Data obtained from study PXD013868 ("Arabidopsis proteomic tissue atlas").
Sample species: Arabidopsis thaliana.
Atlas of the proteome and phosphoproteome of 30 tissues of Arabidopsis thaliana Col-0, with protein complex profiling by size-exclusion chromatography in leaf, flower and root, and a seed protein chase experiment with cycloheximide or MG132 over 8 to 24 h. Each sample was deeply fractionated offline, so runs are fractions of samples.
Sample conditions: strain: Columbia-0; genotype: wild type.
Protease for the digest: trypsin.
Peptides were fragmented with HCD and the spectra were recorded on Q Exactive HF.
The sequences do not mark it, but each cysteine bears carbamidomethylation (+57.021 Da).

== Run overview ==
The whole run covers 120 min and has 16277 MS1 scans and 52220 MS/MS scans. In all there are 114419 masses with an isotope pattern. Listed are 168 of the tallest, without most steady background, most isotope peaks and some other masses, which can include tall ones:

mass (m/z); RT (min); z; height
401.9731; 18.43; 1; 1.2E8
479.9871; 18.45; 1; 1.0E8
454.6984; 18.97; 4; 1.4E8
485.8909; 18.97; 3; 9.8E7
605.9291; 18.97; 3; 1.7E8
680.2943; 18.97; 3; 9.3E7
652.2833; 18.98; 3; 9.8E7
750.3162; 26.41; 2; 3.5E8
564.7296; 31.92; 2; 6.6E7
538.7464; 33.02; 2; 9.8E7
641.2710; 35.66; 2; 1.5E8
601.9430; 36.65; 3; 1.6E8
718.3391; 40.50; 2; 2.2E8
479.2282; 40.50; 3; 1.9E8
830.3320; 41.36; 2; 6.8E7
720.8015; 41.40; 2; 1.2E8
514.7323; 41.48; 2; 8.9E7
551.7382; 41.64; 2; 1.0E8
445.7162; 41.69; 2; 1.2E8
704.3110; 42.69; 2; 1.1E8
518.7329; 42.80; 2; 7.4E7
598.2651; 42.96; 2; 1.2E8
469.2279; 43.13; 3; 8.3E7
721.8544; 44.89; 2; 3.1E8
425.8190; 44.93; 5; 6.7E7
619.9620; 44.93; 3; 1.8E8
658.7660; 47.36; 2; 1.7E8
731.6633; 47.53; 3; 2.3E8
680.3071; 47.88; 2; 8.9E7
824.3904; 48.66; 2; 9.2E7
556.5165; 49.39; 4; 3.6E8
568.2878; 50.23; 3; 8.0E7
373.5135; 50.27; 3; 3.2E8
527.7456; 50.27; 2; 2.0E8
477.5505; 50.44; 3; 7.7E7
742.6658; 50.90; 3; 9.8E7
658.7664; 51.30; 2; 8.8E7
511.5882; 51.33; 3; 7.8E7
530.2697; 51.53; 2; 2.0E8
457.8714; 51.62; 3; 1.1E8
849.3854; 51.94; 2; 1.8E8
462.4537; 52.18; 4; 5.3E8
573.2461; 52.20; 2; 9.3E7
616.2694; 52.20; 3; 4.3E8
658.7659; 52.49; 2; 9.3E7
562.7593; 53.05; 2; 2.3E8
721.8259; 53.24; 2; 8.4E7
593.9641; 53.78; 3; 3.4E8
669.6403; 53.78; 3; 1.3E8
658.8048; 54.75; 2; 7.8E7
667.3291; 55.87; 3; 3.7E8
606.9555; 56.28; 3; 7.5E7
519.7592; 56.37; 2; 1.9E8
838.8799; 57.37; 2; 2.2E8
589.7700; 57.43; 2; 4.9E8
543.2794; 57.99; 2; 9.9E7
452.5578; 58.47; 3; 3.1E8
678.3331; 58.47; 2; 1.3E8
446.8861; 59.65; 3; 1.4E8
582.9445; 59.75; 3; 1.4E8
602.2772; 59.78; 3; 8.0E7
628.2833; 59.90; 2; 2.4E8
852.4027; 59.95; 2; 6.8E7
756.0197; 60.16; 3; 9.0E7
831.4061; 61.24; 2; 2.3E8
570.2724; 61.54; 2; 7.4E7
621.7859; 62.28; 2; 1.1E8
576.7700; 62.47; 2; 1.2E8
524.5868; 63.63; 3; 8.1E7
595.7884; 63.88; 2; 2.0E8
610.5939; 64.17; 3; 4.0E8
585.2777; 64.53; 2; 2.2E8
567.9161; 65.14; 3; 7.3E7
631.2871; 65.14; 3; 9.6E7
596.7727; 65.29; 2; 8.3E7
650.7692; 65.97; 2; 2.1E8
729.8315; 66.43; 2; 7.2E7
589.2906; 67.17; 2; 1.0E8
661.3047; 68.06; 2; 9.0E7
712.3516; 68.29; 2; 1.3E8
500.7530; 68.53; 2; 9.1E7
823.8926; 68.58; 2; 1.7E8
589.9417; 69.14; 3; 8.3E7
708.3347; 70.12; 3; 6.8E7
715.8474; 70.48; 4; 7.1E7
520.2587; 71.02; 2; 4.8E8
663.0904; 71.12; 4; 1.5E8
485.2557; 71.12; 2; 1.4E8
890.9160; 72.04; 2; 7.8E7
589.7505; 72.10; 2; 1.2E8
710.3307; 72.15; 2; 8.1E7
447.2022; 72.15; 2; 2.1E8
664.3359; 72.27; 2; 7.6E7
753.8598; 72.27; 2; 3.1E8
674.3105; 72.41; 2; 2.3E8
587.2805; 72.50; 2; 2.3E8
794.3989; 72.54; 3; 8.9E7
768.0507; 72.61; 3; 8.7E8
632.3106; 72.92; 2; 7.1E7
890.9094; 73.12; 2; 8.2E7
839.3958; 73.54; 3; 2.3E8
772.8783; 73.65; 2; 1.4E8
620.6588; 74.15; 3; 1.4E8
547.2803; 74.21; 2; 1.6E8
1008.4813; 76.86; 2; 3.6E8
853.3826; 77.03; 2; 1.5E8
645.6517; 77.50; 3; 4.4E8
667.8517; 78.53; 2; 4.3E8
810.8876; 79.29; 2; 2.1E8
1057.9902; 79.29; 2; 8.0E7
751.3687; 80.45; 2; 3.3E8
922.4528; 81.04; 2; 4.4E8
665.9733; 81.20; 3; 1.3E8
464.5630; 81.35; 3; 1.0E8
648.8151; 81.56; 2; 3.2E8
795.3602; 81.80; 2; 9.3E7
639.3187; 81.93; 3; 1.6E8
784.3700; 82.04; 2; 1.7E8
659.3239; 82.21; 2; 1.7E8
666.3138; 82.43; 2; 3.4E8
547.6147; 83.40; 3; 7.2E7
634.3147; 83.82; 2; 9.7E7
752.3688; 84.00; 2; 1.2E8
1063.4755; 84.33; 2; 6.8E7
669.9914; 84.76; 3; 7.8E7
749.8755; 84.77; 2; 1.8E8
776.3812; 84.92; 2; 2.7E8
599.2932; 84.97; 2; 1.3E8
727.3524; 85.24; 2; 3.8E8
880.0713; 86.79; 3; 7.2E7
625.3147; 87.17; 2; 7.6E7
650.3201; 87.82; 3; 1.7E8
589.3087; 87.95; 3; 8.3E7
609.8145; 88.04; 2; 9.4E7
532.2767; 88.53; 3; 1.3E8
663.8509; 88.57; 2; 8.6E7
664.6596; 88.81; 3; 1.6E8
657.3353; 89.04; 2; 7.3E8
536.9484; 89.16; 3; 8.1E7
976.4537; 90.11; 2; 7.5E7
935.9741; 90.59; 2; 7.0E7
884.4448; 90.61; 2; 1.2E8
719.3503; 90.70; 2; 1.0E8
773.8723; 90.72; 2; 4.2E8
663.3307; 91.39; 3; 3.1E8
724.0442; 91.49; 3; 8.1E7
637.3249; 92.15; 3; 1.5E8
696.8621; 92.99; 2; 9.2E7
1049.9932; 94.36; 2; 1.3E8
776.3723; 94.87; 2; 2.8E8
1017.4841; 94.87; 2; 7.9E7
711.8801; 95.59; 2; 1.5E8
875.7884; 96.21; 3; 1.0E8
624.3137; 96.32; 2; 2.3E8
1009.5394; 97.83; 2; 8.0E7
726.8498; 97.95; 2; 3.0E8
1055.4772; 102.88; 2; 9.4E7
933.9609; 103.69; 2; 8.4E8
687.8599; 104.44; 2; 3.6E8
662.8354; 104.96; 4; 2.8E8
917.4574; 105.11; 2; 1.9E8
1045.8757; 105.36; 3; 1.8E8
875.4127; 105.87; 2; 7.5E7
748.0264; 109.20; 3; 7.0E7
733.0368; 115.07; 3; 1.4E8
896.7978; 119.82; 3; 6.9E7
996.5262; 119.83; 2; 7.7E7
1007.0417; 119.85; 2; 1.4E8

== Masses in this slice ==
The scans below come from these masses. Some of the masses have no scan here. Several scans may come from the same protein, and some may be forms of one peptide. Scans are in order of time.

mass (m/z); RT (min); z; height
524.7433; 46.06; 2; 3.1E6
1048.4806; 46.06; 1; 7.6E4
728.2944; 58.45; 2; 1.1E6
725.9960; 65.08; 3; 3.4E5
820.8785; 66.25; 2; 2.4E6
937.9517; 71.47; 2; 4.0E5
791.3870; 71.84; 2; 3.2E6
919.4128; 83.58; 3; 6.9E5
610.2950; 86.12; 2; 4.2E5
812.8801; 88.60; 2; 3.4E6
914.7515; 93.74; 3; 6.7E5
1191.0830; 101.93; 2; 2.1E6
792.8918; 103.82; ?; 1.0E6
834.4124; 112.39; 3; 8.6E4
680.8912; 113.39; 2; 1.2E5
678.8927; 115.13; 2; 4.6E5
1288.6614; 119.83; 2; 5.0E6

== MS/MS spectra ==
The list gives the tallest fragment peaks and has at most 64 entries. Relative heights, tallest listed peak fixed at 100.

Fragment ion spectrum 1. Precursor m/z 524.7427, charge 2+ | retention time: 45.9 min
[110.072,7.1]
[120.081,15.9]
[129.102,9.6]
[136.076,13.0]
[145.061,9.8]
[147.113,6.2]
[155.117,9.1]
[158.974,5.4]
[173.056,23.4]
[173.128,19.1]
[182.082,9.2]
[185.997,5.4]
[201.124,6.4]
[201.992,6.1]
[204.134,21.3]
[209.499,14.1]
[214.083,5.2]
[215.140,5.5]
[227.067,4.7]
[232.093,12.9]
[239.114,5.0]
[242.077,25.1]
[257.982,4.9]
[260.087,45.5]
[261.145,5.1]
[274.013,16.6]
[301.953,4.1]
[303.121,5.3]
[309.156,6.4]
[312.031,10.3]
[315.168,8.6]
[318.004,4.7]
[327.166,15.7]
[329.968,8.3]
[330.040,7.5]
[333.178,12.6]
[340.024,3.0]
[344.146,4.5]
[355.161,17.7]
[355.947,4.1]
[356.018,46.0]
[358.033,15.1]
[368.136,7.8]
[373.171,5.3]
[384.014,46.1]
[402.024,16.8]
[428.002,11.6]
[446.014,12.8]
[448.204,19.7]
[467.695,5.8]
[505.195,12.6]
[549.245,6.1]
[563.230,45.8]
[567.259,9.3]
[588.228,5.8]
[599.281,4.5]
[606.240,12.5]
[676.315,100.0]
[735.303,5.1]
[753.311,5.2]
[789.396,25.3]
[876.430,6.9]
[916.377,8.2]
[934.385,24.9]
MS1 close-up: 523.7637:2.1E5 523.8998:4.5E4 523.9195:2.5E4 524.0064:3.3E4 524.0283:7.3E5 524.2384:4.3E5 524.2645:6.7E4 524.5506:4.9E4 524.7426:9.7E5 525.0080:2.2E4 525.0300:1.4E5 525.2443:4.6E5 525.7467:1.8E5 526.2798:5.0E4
Matches:
#1 DGSILDDEGK, secure
Peak labels:
* 147.113 = y1
* 204.134 = y2
* 333.178 = y3
* 448.204 = y4
* 563.230 = y5
* 676.315 = y6
* 789.396 = y7
* 876.430 = y8
* 173.056 = b2
* 260.087 = b3
* 373.171 = b4
* 129.102 = y1-H2O
* 315.168 = y3-H2O
* 242.077 = b3-H2O
* 355.161 = b4-H2O
* 145.061 = a2
* 232.093 = a3
* 173.128 = int SI-CO
* 201.124 = int SI
* 344.146 = int LDD

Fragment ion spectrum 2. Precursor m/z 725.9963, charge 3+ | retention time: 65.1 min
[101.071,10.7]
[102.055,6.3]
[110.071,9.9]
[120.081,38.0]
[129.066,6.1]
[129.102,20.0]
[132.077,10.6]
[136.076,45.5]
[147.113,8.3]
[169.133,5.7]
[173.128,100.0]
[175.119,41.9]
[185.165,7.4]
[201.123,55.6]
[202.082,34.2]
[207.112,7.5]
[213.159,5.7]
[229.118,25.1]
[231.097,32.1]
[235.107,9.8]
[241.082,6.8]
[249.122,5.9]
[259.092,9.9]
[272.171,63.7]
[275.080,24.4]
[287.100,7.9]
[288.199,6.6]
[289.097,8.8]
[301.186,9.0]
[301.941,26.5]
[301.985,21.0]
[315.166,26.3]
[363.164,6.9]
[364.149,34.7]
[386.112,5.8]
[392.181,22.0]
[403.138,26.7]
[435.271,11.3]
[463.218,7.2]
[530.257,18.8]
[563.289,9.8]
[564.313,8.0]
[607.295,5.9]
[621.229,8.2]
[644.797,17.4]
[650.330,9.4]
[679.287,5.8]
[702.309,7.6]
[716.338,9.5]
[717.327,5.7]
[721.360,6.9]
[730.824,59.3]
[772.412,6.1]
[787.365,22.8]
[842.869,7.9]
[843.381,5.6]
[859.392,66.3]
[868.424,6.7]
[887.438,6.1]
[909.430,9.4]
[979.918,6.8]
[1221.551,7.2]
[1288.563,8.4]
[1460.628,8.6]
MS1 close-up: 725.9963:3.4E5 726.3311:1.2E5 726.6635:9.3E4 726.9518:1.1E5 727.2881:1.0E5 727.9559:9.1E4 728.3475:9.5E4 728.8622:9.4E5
Matches:
#1 SINCQIGDGSQEDAHEFLR, secure
Peak labels:
* 175.119 = y1
* 288.199 = y2
* 435.271 = y3
* 564.313 = y4
* 772.412 = y6
* 887.438 = y7
* 644.797 = y11 2+
* 702.309 = y12 2+
* 1460.628 = y13
* 730.824 = y13 2+
* 787.365 = y14 2+
* 201.123 = b2
* 315.166 = b3
* 716.338 = b6
* 979.918 = y17-NH3 2+
* 173.128 = a2
* 403.138 = int NCQ
* 101.071 = imm(Q)
* 102.055 = imm(E)
* 110.071 = imm(H)
* 120.081 = imm(F)

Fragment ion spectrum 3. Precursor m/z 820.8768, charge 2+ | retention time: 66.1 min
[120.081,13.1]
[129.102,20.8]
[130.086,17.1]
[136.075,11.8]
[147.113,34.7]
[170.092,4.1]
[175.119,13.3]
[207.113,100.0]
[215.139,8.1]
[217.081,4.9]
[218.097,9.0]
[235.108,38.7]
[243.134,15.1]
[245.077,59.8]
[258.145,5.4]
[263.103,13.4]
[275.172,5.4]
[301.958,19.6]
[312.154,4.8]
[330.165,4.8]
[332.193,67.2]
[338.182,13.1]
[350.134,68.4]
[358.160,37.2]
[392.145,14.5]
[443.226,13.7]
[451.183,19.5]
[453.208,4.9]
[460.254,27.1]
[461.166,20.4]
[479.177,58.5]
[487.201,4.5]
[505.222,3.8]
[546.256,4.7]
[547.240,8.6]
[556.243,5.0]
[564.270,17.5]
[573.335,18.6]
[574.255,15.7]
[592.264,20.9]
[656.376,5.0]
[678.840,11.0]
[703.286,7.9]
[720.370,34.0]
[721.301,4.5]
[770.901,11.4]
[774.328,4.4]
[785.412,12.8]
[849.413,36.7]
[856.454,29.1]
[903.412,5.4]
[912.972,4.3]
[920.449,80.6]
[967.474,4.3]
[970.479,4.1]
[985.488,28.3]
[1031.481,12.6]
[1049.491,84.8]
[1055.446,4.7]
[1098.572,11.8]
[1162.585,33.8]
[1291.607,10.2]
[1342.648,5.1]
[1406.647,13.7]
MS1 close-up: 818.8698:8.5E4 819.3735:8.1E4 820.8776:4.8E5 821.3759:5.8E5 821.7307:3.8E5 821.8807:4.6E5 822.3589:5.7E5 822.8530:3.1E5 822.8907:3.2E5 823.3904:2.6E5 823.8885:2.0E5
Matches:
#1 SFDELEAEM(ox)LQGQK, secure
Peak labels:
* 147.113 = y1
* 275.172 = y2
* 332.193 = y3
* 460.254 = y4
* 573.335 = y5
* 720.370 = y6
* 849.413 = y7
* 920.449 = y8
* 1049.491 = y9
* 1162.585 = y10
* 1406.647 = y12
* 235.108 = b2
* 350.134 = b3
* 479.177 = b4
* 592.264 = b5
* 721.301 = b6
* 129.102 = y1-H2O
* 130.086 = y1-NH3
* 258.145 = y2-NH3
* 443.226 = y4-NH3
* 656.376 = y6-CH4SO
* 785.412 = y7-CH4SO
* 856.454 = y8-CH4SO
* 985.488 = y9-CH4SO
* 1031.481 = y9-H2O
* 1098.572 = y10-CH4SO
* 1342.648 = y12-CH4SO
* 461.166 = b4-H2O
* 574.255 = b5-H2O
* 774.328 = b7-H2O
* 207.113 = a2
* 451.183 = a4
* 564.270 = a5
* 215.139 = int EL-CO
* 217.081 = int DE-CO
* 243.134 = int EL
* 245.077 = int DE
* 263.103 = int FD
* 358.160 = int DEL
* 392.145 = int FDE
* 487.201 = int DELE
* 120.081 = imm(F)

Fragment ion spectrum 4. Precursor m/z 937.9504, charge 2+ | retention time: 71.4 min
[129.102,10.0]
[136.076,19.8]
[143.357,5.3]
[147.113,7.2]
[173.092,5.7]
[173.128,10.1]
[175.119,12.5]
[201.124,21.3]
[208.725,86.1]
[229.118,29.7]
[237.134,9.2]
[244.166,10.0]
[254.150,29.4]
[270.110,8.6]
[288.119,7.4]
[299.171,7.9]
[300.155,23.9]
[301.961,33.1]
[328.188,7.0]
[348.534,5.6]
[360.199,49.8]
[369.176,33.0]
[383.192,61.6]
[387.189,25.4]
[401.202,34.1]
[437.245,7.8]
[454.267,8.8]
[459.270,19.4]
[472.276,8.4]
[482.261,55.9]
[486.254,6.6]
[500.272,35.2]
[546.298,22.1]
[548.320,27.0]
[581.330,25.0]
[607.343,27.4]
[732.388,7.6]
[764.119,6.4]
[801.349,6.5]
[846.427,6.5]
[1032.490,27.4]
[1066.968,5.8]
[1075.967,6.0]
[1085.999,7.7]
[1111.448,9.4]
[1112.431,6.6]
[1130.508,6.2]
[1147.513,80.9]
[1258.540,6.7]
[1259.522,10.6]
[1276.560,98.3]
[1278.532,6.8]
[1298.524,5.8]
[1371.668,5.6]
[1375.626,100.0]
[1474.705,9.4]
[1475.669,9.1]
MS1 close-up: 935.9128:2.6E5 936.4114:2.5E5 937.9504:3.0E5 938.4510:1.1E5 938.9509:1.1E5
Matches:
#1 LDATVVEN(deam)GENWSVGQR, secure
Peak labels:
* 175.119 = y1
* 360.199 = y3
* 459.270 = y4
* 546.298 = y5
* 732.388 = y6
* 846.427 = y7
* 1032.490 = y9
* 1147.513 = y10
* 1276.560 = y11
* 1375.626 = y12
* 1474.705 = y13
* 229.118 = b2
* 300.155 = b3
* 401.202 = b4
* 500.272 = b5
* 1258.540 = y11-H2O
* 1259.522 = y11-NH3
* 383.192 = b4-H2O
* 482.261 = b5-H2O
* 581.330 = b6-H2O
* 201.124 = a2
* 472.276 = a5
* 173.092 = int AT
* 270.110 = int DAT-H2O
* 288.119 = int DAT
* 328.188 = int VVE
* 387.189 = int DATV

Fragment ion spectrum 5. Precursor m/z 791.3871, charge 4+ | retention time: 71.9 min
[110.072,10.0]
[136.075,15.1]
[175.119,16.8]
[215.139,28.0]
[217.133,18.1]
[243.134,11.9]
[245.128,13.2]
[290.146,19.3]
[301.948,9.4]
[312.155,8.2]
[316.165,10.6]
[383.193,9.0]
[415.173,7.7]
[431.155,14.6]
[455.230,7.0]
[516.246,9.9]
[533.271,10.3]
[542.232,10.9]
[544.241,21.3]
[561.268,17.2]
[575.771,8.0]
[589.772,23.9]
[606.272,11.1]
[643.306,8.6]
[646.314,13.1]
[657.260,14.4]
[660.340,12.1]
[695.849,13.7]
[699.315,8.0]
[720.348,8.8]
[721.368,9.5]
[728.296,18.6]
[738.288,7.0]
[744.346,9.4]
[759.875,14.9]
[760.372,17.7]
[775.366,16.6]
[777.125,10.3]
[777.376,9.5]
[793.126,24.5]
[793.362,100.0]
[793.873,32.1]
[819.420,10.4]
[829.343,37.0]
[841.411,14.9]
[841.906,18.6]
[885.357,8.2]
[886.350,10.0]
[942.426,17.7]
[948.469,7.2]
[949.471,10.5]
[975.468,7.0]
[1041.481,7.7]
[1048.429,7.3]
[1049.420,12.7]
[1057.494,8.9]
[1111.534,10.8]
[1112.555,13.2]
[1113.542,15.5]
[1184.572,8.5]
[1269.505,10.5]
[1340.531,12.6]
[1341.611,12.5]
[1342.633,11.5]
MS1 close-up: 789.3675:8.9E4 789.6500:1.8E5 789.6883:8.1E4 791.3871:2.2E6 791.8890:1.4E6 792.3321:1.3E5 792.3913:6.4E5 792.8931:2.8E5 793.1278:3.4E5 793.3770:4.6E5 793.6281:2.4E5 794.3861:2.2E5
Matches:
#1 RPWEQKTDLFVQYPSTMLLTADHDDR, probable
Peak labels:
* 175.119 = y1
* 290.146 = y2
* 542.232 = y4
* 657.260 = y5
* 728.296 = y6
* 829.343 = y7
* 415.173 = y7 2+
* 942.426 = y8
* 455.230 = b7-NH3 2+
* 110.072 = imm(H)
* 136.075 = imm(Y)

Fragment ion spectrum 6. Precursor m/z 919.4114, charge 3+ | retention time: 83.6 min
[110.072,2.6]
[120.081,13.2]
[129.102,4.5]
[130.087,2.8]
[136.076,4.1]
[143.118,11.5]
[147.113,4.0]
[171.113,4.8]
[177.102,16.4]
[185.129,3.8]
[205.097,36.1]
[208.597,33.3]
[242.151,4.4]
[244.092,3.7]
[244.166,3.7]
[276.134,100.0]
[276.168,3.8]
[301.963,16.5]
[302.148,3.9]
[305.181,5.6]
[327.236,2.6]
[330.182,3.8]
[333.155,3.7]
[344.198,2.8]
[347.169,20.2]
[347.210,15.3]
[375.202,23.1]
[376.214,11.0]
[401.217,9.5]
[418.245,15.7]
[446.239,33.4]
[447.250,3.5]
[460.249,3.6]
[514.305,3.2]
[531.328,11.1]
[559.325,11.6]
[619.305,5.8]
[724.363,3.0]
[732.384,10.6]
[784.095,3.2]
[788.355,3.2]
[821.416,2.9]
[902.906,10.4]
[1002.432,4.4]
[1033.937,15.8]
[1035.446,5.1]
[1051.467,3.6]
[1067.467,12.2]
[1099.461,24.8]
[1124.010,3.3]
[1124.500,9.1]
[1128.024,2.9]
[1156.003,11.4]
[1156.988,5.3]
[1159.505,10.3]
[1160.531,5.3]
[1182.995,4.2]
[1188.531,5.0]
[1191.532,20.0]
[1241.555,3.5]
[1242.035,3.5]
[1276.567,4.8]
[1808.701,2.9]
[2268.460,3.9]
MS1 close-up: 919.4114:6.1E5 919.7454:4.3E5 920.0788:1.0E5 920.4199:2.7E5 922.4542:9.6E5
Matches:
#1 GFAVAIMM(ox)DTEGSEIHM(ox)GDLGGEASAK, probable
Peak labels:
* 147.113 = y1
* 305.181 = y3
* 376.214 = y4
* 619.305 = y7
* 732.384 = y8
* 1051.467 = y11
* 1188.531 = y12
* 902.906 = y18 2+
* 1033.937 = y20 2+
* 1099.461 = y21 2+
* 1156.003 = y22 2+
* 1191.532 = y23 2+
* 1276.567 = y25 2+
* 205.097 = b2
* 276.134 = b3
* 375.202 = b4
* 446.239 = b5
* 559.325 = b6
* 129.102 = y1-H2O
* 130.087 = y1-NH3
* 1182.995 = y23-NH3 2+
* 177.102 = a2
* 347.210 = a4
* 418.245 = a5
* 531.328 = a6
* 143.118 = int AV-CO
* 171.113 = int AV
* 185.129 = int AI
* 242.151 = int AVA
* 244.092 = int GGE
* 110.072 = imm(H)
* 120.081 = imm(F)

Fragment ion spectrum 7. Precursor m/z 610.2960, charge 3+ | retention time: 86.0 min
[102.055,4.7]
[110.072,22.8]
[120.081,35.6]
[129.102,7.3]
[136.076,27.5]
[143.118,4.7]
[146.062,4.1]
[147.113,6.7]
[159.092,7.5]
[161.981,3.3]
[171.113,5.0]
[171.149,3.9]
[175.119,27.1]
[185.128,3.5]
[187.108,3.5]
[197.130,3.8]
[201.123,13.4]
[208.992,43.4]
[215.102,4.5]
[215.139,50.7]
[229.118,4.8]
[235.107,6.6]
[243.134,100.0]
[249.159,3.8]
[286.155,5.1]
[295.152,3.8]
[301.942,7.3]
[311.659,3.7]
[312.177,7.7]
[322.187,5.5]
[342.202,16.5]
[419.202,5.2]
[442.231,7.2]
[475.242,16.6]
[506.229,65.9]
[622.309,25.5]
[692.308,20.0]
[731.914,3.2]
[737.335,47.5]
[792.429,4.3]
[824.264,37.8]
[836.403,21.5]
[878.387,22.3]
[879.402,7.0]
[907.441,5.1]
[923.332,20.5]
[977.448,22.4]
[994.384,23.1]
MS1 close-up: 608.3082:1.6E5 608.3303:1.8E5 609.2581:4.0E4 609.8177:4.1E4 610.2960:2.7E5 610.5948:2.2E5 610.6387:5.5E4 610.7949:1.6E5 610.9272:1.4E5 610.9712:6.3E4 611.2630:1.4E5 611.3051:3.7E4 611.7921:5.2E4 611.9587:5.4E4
Matches: not identified

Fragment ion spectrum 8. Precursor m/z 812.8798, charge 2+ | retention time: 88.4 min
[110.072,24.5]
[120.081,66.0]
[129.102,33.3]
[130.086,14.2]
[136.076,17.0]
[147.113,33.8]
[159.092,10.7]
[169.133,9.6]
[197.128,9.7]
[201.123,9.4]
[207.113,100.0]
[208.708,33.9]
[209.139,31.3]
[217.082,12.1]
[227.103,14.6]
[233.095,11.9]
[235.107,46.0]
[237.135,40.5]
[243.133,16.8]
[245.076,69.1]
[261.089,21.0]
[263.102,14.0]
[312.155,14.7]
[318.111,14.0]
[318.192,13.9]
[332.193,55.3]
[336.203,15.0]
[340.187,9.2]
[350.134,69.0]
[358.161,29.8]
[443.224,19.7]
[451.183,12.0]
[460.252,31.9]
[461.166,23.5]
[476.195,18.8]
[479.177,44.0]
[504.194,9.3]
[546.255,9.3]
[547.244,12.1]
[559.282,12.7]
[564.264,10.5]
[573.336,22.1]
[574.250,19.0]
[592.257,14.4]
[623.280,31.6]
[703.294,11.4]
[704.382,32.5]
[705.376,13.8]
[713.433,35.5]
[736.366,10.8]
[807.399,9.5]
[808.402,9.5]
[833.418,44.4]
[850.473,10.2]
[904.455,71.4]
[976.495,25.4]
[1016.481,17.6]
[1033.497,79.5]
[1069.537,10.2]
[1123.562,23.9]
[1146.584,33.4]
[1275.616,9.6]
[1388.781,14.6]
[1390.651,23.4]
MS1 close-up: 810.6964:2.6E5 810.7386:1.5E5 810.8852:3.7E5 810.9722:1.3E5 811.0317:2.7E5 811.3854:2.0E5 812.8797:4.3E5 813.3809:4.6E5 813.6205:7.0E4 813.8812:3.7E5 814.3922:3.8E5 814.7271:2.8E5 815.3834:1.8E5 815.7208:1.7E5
Compared with scan 3, the neutral mass is about 15.99 Da lighter. The peaks in common include scan 3's b2, b3, b4, b5, y1, y3, y4 and y5. Moved by the same mass: that scan's y6 to 704.382, y7 to 833.418, y8 to 904.455, y9 to 1033.497, y10 to 1146.584.
Matches:
#1 SFDELEAEMLQGQK, secure
Peak labels:
* 147.113 = y1
* 332.193 = y3
* 460.252 = y4
* 573.336 = y5
* 704.382 = y6
* 833.418 = y7
* 904.455 = y8
* 1033.497 = y9
* 1146.584 = y10
* 1275.616 = y11
* 1390.651 = y12
* 235.107 = b2
* 350.134 = b3
* 479.177 = b4
* 592.257 = b5
* 129.102 = y1-H2O
* 130.086 = y1-NH3
* 443.224 = y4-NH3
* 461.166 = b4-H2O
* 574.250 = b5-H2O
* 703.294 = b6-H2O
* 207.113 = a2
* 451.183 = a4
* 564.264 = a5
* 217.082 = int DE-CO
* 243.133 = int EL
* 245.076 = int DE
* 263.102 = int FD
* 358.161 = int DEL
* 120.081 = imm(F)
Another precursor seems to contribute: MEGWFAADAETISAK, charge 2, m/z 813.88; its peaks: b2 261.089, b3 318.111, b4 504.194, y10 976.495, y11 1123.562

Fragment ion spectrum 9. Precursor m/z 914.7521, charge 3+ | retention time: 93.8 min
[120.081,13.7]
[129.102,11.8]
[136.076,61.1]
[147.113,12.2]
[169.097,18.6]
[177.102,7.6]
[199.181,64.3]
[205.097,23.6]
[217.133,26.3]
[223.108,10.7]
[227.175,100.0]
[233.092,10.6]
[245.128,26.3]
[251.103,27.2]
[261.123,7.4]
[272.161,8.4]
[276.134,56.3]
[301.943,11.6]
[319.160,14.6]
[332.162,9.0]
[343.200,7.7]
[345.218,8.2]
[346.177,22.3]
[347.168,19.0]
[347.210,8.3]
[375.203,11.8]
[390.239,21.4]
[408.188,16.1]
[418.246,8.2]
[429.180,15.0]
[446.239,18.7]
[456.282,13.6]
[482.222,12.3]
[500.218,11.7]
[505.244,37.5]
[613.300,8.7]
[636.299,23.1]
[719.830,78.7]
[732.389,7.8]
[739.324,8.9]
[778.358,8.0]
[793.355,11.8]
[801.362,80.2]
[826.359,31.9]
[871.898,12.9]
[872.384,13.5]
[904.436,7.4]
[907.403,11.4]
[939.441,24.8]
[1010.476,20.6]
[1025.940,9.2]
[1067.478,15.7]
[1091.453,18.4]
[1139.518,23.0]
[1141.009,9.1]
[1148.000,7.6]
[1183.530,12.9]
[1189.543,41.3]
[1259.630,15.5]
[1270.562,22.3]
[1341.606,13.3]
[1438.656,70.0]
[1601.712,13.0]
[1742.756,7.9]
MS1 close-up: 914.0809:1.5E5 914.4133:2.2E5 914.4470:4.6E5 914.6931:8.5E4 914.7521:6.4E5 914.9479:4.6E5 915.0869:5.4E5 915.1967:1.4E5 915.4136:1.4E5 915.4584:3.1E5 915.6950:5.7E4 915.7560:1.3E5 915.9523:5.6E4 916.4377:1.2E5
Matches:
#1 GFAVAIMMDTEGSEIHM(ox)GDLGGEASAK selected as M+2, favoured
#2 GFAVAIMM(ox)DTEGSEIHMGDLGGEASAK selected as M+2, outside chance
These differ only in where the modification sits.
Peak labels for the first candidate:
* 147.113 = y1
* 732.389 = y8
* 904.436 = y10
* 1025.940 = y20 2+
* 1091.453 = y21 2+
* 1148.000 = y22 2+
* 1183.530 = y23 2+
* 205.097 = b2
* 276.134 = b3
* 375.203 = b4
* 446.239 = b5
* 129.102 = y1-H2O
* 177.102 = a2
* 347.210 = a4
* 418.246 = a5
* 120.081 = imm(F)

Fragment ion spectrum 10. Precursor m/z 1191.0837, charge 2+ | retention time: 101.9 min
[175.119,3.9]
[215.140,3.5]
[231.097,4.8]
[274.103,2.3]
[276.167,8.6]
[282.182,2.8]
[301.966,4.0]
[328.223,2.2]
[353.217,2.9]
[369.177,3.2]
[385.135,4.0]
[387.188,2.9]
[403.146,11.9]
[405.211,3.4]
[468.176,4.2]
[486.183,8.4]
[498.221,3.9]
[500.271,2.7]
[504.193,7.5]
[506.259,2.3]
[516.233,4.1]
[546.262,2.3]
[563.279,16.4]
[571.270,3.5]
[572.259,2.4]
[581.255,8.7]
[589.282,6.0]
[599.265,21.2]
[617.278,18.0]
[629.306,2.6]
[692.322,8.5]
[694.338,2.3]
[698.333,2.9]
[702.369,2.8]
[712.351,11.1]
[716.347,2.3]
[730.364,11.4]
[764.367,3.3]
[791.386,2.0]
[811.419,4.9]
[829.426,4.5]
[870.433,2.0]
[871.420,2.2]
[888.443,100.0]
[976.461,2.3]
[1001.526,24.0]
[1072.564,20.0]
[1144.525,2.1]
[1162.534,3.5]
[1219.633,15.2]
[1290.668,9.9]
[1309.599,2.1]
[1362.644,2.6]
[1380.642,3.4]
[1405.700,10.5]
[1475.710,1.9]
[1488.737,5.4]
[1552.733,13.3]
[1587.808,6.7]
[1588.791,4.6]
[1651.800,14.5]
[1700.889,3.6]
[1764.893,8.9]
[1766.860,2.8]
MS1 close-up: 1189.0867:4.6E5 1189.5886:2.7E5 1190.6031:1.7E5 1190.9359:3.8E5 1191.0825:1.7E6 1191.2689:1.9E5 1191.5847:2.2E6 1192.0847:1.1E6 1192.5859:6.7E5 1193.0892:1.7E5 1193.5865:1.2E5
Matches:
#1 TEGDTIIVM(ox)DAFALPVEGTETR, secure
Peak labels:
* 175.119 = y1
* 276.167 = y2
* 405.211 = y3
* 506.259 = y4
* 563.279 = y5
* 692.322 = y6
* 791.386 = y7
* 888.443 = y8
* 1001.526 = y9
* 1072.564 = y10
* 1219.633 = y11
* 1290.668 = y12
* 1405.700 = y13
* 1552.733 = y14
* 1651.800 = y15
* 1764.893 = y16
* 231.097 = b2
* 403.146 = b4
* 504.193 = b5
* 617.278 = b6
* 730.364 = b7
* 829.426 = b8
* 976.461 = b9
* 1162.534 = b11
* 1309.599 = b12
* 1380.642 = b13
* 870.433 = y8-H2O
* 871.420 = y8-NH3
* 1488.737 = y14-CH4SO
* 1587.808 = y15-CH4SO
* 1700.889 = y16-CH4SO
* 385.135 = b4-H2O
* 486.183 = b5-H2O
* 599.265 = b6-H2O
* 712.351 = b7-H2O
* 811.419 = b8-H2O
* 1144.525 = b11-H2O
* 1475.710 = b14-H2O
* 589.282 = a6
* 702.369 = a7
* 215.140 = int TI
* 274.103 = int GDT
* 282.182 = int ALP
* 328.223 = int TII
* 387.188 = int GDTI

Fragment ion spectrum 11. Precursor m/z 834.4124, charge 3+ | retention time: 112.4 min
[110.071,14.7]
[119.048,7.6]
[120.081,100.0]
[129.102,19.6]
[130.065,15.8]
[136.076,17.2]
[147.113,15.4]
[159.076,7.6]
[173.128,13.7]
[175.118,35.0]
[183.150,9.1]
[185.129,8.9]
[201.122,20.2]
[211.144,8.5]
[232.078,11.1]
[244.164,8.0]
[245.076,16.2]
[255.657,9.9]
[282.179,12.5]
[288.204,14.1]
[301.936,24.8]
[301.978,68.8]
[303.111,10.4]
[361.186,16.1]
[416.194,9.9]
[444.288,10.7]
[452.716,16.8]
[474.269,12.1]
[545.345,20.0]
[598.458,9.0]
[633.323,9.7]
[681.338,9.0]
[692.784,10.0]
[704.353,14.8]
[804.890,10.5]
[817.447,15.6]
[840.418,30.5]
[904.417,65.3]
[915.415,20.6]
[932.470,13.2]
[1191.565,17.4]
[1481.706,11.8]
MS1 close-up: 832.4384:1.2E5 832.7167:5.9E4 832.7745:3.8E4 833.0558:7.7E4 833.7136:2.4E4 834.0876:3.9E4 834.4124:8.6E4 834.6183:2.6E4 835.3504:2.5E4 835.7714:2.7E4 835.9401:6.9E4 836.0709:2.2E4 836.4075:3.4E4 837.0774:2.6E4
Matches:
#1 ACALIKDFELFSN(deam)GDLTEIGER selected as M+2, probable
Peak labels:
* 175.118 = y1
* 361.186 = y3
* 474.269 = y4
* 704.353 = y6
* 817.447 = y7
* 932.470 = y8
* 1191.565 = y11
* 232.078 = b2
* 303.111 = b3
* 416.194 = b4
* 120.081 = imm(F)

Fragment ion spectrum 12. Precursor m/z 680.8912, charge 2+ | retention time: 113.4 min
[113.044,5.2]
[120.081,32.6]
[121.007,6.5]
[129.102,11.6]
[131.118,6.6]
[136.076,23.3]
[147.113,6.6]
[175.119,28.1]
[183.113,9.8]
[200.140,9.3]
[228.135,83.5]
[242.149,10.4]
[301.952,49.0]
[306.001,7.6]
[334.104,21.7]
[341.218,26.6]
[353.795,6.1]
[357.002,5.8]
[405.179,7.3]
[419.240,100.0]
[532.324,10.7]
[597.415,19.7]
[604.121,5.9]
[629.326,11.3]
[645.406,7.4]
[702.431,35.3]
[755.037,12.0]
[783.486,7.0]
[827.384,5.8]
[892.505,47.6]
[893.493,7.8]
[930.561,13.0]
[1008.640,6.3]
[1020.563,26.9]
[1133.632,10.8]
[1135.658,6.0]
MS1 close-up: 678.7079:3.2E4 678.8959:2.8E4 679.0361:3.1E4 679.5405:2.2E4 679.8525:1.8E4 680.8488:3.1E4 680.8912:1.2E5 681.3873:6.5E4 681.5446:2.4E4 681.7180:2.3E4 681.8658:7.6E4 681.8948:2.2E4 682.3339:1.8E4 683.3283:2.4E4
Matches:
#1 LNLQW(kyn)GLIPFR, probable
Peak labels:
* 175.119 = y1
* 419.240 = y3
* 532.324 = y4
* 645.406 = y5
* 702.431 = y6
* 892.505 = y7
* 1020.563 = y8
* 228.135 = b2
* 341.218 = b3
* 200.140 = a2
* 242.149 = int LQ
* 120.081 = imm(F)

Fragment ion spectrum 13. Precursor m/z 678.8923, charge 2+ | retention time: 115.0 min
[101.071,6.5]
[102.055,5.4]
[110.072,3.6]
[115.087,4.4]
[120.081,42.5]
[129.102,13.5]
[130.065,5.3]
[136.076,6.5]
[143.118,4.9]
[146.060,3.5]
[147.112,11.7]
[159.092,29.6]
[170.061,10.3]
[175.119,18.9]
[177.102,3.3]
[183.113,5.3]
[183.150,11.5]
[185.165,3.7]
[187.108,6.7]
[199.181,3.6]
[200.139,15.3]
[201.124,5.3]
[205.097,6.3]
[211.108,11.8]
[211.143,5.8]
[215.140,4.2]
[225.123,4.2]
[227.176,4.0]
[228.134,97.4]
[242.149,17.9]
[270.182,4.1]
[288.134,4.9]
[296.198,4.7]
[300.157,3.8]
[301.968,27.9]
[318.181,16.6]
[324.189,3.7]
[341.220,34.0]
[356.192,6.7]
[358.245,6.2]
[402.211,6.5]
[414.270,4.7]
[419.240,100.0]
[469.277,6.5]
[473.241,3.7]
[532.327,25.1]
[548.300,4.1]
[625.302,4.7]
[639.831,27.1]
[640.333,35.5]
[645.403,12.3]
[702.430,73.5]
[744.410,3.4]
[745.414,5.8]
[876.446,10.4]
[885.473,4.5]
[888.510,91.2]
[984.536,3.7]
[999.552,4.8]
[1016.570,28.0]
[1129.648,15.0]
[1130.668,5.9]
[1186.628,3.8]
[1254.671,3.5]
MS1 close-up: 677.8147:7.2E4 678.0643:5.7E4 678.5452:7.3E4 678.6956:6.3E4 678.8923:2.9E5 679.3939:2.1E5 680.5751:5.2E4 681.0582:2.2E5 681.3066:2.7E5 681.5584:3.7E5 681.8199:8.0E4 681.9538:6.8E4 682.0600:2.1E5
Relative to scan 12, this peptide measures about 4.00 Da lighter. Shared peaks include that scan's b2, b3, y1, y3, y4, y5 and y6. Moved by the same mass: scan 12's y7 to 888.510, y8 to 1016.570.
Matches:
#1 LNLQWGLIPFR, secure
Peak labels:
* 175.119 = y1
* 419.240 = y3
* 532.327 = y4
* 645.403 = y5
* 702.430 = y6
* 888.510 = y7
* 1016.570 = y8
* 1129.648 = y9
* 228.134 = b2
* 341.220 = b3
* 469.277 = b4
* 402.211 = y3-NH3
* 211.108 = b2-NH3
* 324.189 = b3-NH3
* 200.139 = a2
* 183.150 = int IP-CO
* 199.181 = int LI-CO
* 211.143 = int IP
* 227.176 = int LI
* 242.149 = int LQ
* 356.192 = int NLQ
* 101.071 = imm(Q)
* 120.081 = imm(F)
* 159.092 = imm(W)

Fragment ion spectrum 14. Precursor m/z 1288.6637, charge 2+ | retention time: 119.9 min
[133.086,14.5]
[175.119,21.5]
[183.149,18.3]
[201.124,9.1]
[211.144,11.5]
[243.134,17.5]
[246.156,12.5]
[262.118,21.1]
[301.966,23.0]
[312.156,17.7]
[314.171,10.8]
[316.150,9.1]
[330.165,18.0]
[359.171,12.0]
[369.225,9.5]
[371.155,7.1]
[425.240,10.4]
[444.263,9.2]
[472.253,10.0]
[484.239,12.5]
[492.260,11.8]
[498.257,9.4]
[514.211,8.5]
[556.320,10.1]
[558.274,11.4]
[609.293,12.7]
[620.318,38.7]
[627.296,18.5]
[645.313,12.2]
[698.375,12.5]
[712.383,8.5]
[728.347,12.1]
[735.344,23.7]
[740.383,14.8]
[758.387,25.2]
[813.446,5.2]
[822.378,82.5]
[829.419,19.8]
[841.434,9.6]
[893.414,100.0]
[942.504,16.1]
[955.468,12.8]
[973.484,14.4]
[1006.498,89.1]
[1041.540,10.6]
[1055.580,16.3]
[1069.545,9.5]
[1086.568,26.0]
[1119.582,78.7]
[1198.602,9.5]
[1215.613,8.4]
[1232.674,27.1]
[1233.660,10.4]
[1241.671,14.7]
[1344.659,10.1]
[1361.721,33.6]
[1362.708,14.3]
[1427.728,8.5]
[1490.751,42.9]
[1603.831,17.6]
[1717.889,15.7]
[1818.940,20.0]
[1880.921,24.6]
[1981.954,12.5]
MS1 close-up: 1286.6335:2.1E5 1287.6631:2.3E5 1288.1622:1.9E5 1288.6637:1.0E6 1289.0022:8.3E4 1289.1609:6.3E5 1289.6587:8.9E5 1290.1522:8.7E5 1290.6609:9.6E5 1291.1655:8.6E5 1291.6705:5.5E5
Matches:
#1 IESIDSLTNLEEIILASDGAM(ox)VAR, secure
Peak labels:
* 175.119 = y1
* 246.156 = y2
* 492.260 = y4
* 620.318 = y6
* 735.344 = y7
* 822.378 = y8
* 893.414 = y9
* 1006.498 = y10
* 1119.582 = y11
* 1232.674 = y12
* 1361.721 = y13
* 1490.751 = y14
* 1603.831 = y15
* 1717.889 = y16
* 1818.940 = y17
* 243.134 = b2
* 330.165 = b3
* 558.274 = b5
* 645.313 = b6
* 758.387 = b7
* 973.484 = b9
* 1086.568 = b10
* 1215.613 = b11
* 1344.659 = b12
* 556.320 = y6-CH4SO
* 829.419 = y9-CH4SO
* 942.504 = y10-CH4SO
* 1055.580 = y11-CH4SO
* 312.156 = b3-H2O
* 425.240 = b4-H2O
* 627.296 = b6-H2O
* 740.383 = b7-H2O
* 841.434 = b8-H2O
* 955.468 = b9-H2O
* 1069.545 = b10-NH3
* 201.124 = int SI
* 316.150 = int SID

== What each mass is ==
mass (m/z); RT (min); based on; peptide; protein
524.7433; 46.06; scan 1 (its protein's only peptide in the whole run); DGSILDDEGK; At4g10260 (rests on one peptide)
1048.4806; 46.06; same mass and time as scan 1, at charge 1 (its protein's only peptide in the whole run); DGSILDDEGK; At4g10260 (rests on one peptide)
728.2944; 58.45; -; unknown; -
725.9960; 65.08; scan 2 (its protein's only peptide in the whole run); SINCQIGDGSQEDAHEFLR; UBP15 (rests on one peptide)
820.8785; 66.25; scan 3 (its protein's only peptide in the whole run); SFDELEAEM(ox)LQGQK; DHAPRD (rests on one peptide)
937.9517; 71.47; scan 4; LDATVVEN(deam)GENWSVGQR; ABCC9 (or a close relative)
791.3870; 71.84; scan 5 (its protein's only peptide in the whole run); RPWEQKTDLFVQYPSTMLLTADHDDR; Prolyl endopeptidase (A0A5S9V965) (rests on one peptide)
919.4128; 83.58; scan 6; GFAVAIMM(ox)DTEGSEIHM(ox)GDLGGEASAK; PKP1
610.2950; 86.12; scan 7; unknown; -
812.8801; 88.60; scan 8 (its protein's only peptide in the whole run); SFDELEAEMLQGQK; DHAPRD (rests on one peptide)
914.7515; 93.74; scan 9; GFAVAIMMDTEGSEIHM(ox)GDLGGEASAK selected as M+2 (site uncertain); PKP1
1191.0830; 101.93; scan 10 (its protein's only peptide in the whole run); TEGDTIIVM(ox)DAFALPVEGTETR; CSN5A (rests on one peptide)
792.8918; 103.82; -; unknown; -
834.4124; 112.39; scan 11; ACALIKDFELFSN(deam)GDLTEIGER selected as M+2; ABCC9 (or a close relative)
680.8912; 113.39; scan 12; LNLQW(kyn)GLIPFR; PKP1
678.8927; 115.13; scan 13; LNLQWGLIPFR; PKP1
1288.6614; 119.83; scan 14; IESIDSLTNLEEIILASDGAM(ox)VAR; PKP1

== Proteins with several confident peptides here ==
- Scans 4 and 11: 2 peptides of ABC transporter C family member 9 (ABCC9, Q9M1C7). These scans cover residues 730-751 and 1381-1397 of its 1506 residues. Each could also come from a close relative.
- Scans 6, 9, 12, 13 and 14: 3 peptides of Plastidial pyruvate kinase 1, chloroplastic (PKP1, Q9LIK0). These scans cover residues 173-199, 345-368 and 540-550 of its 596 residues.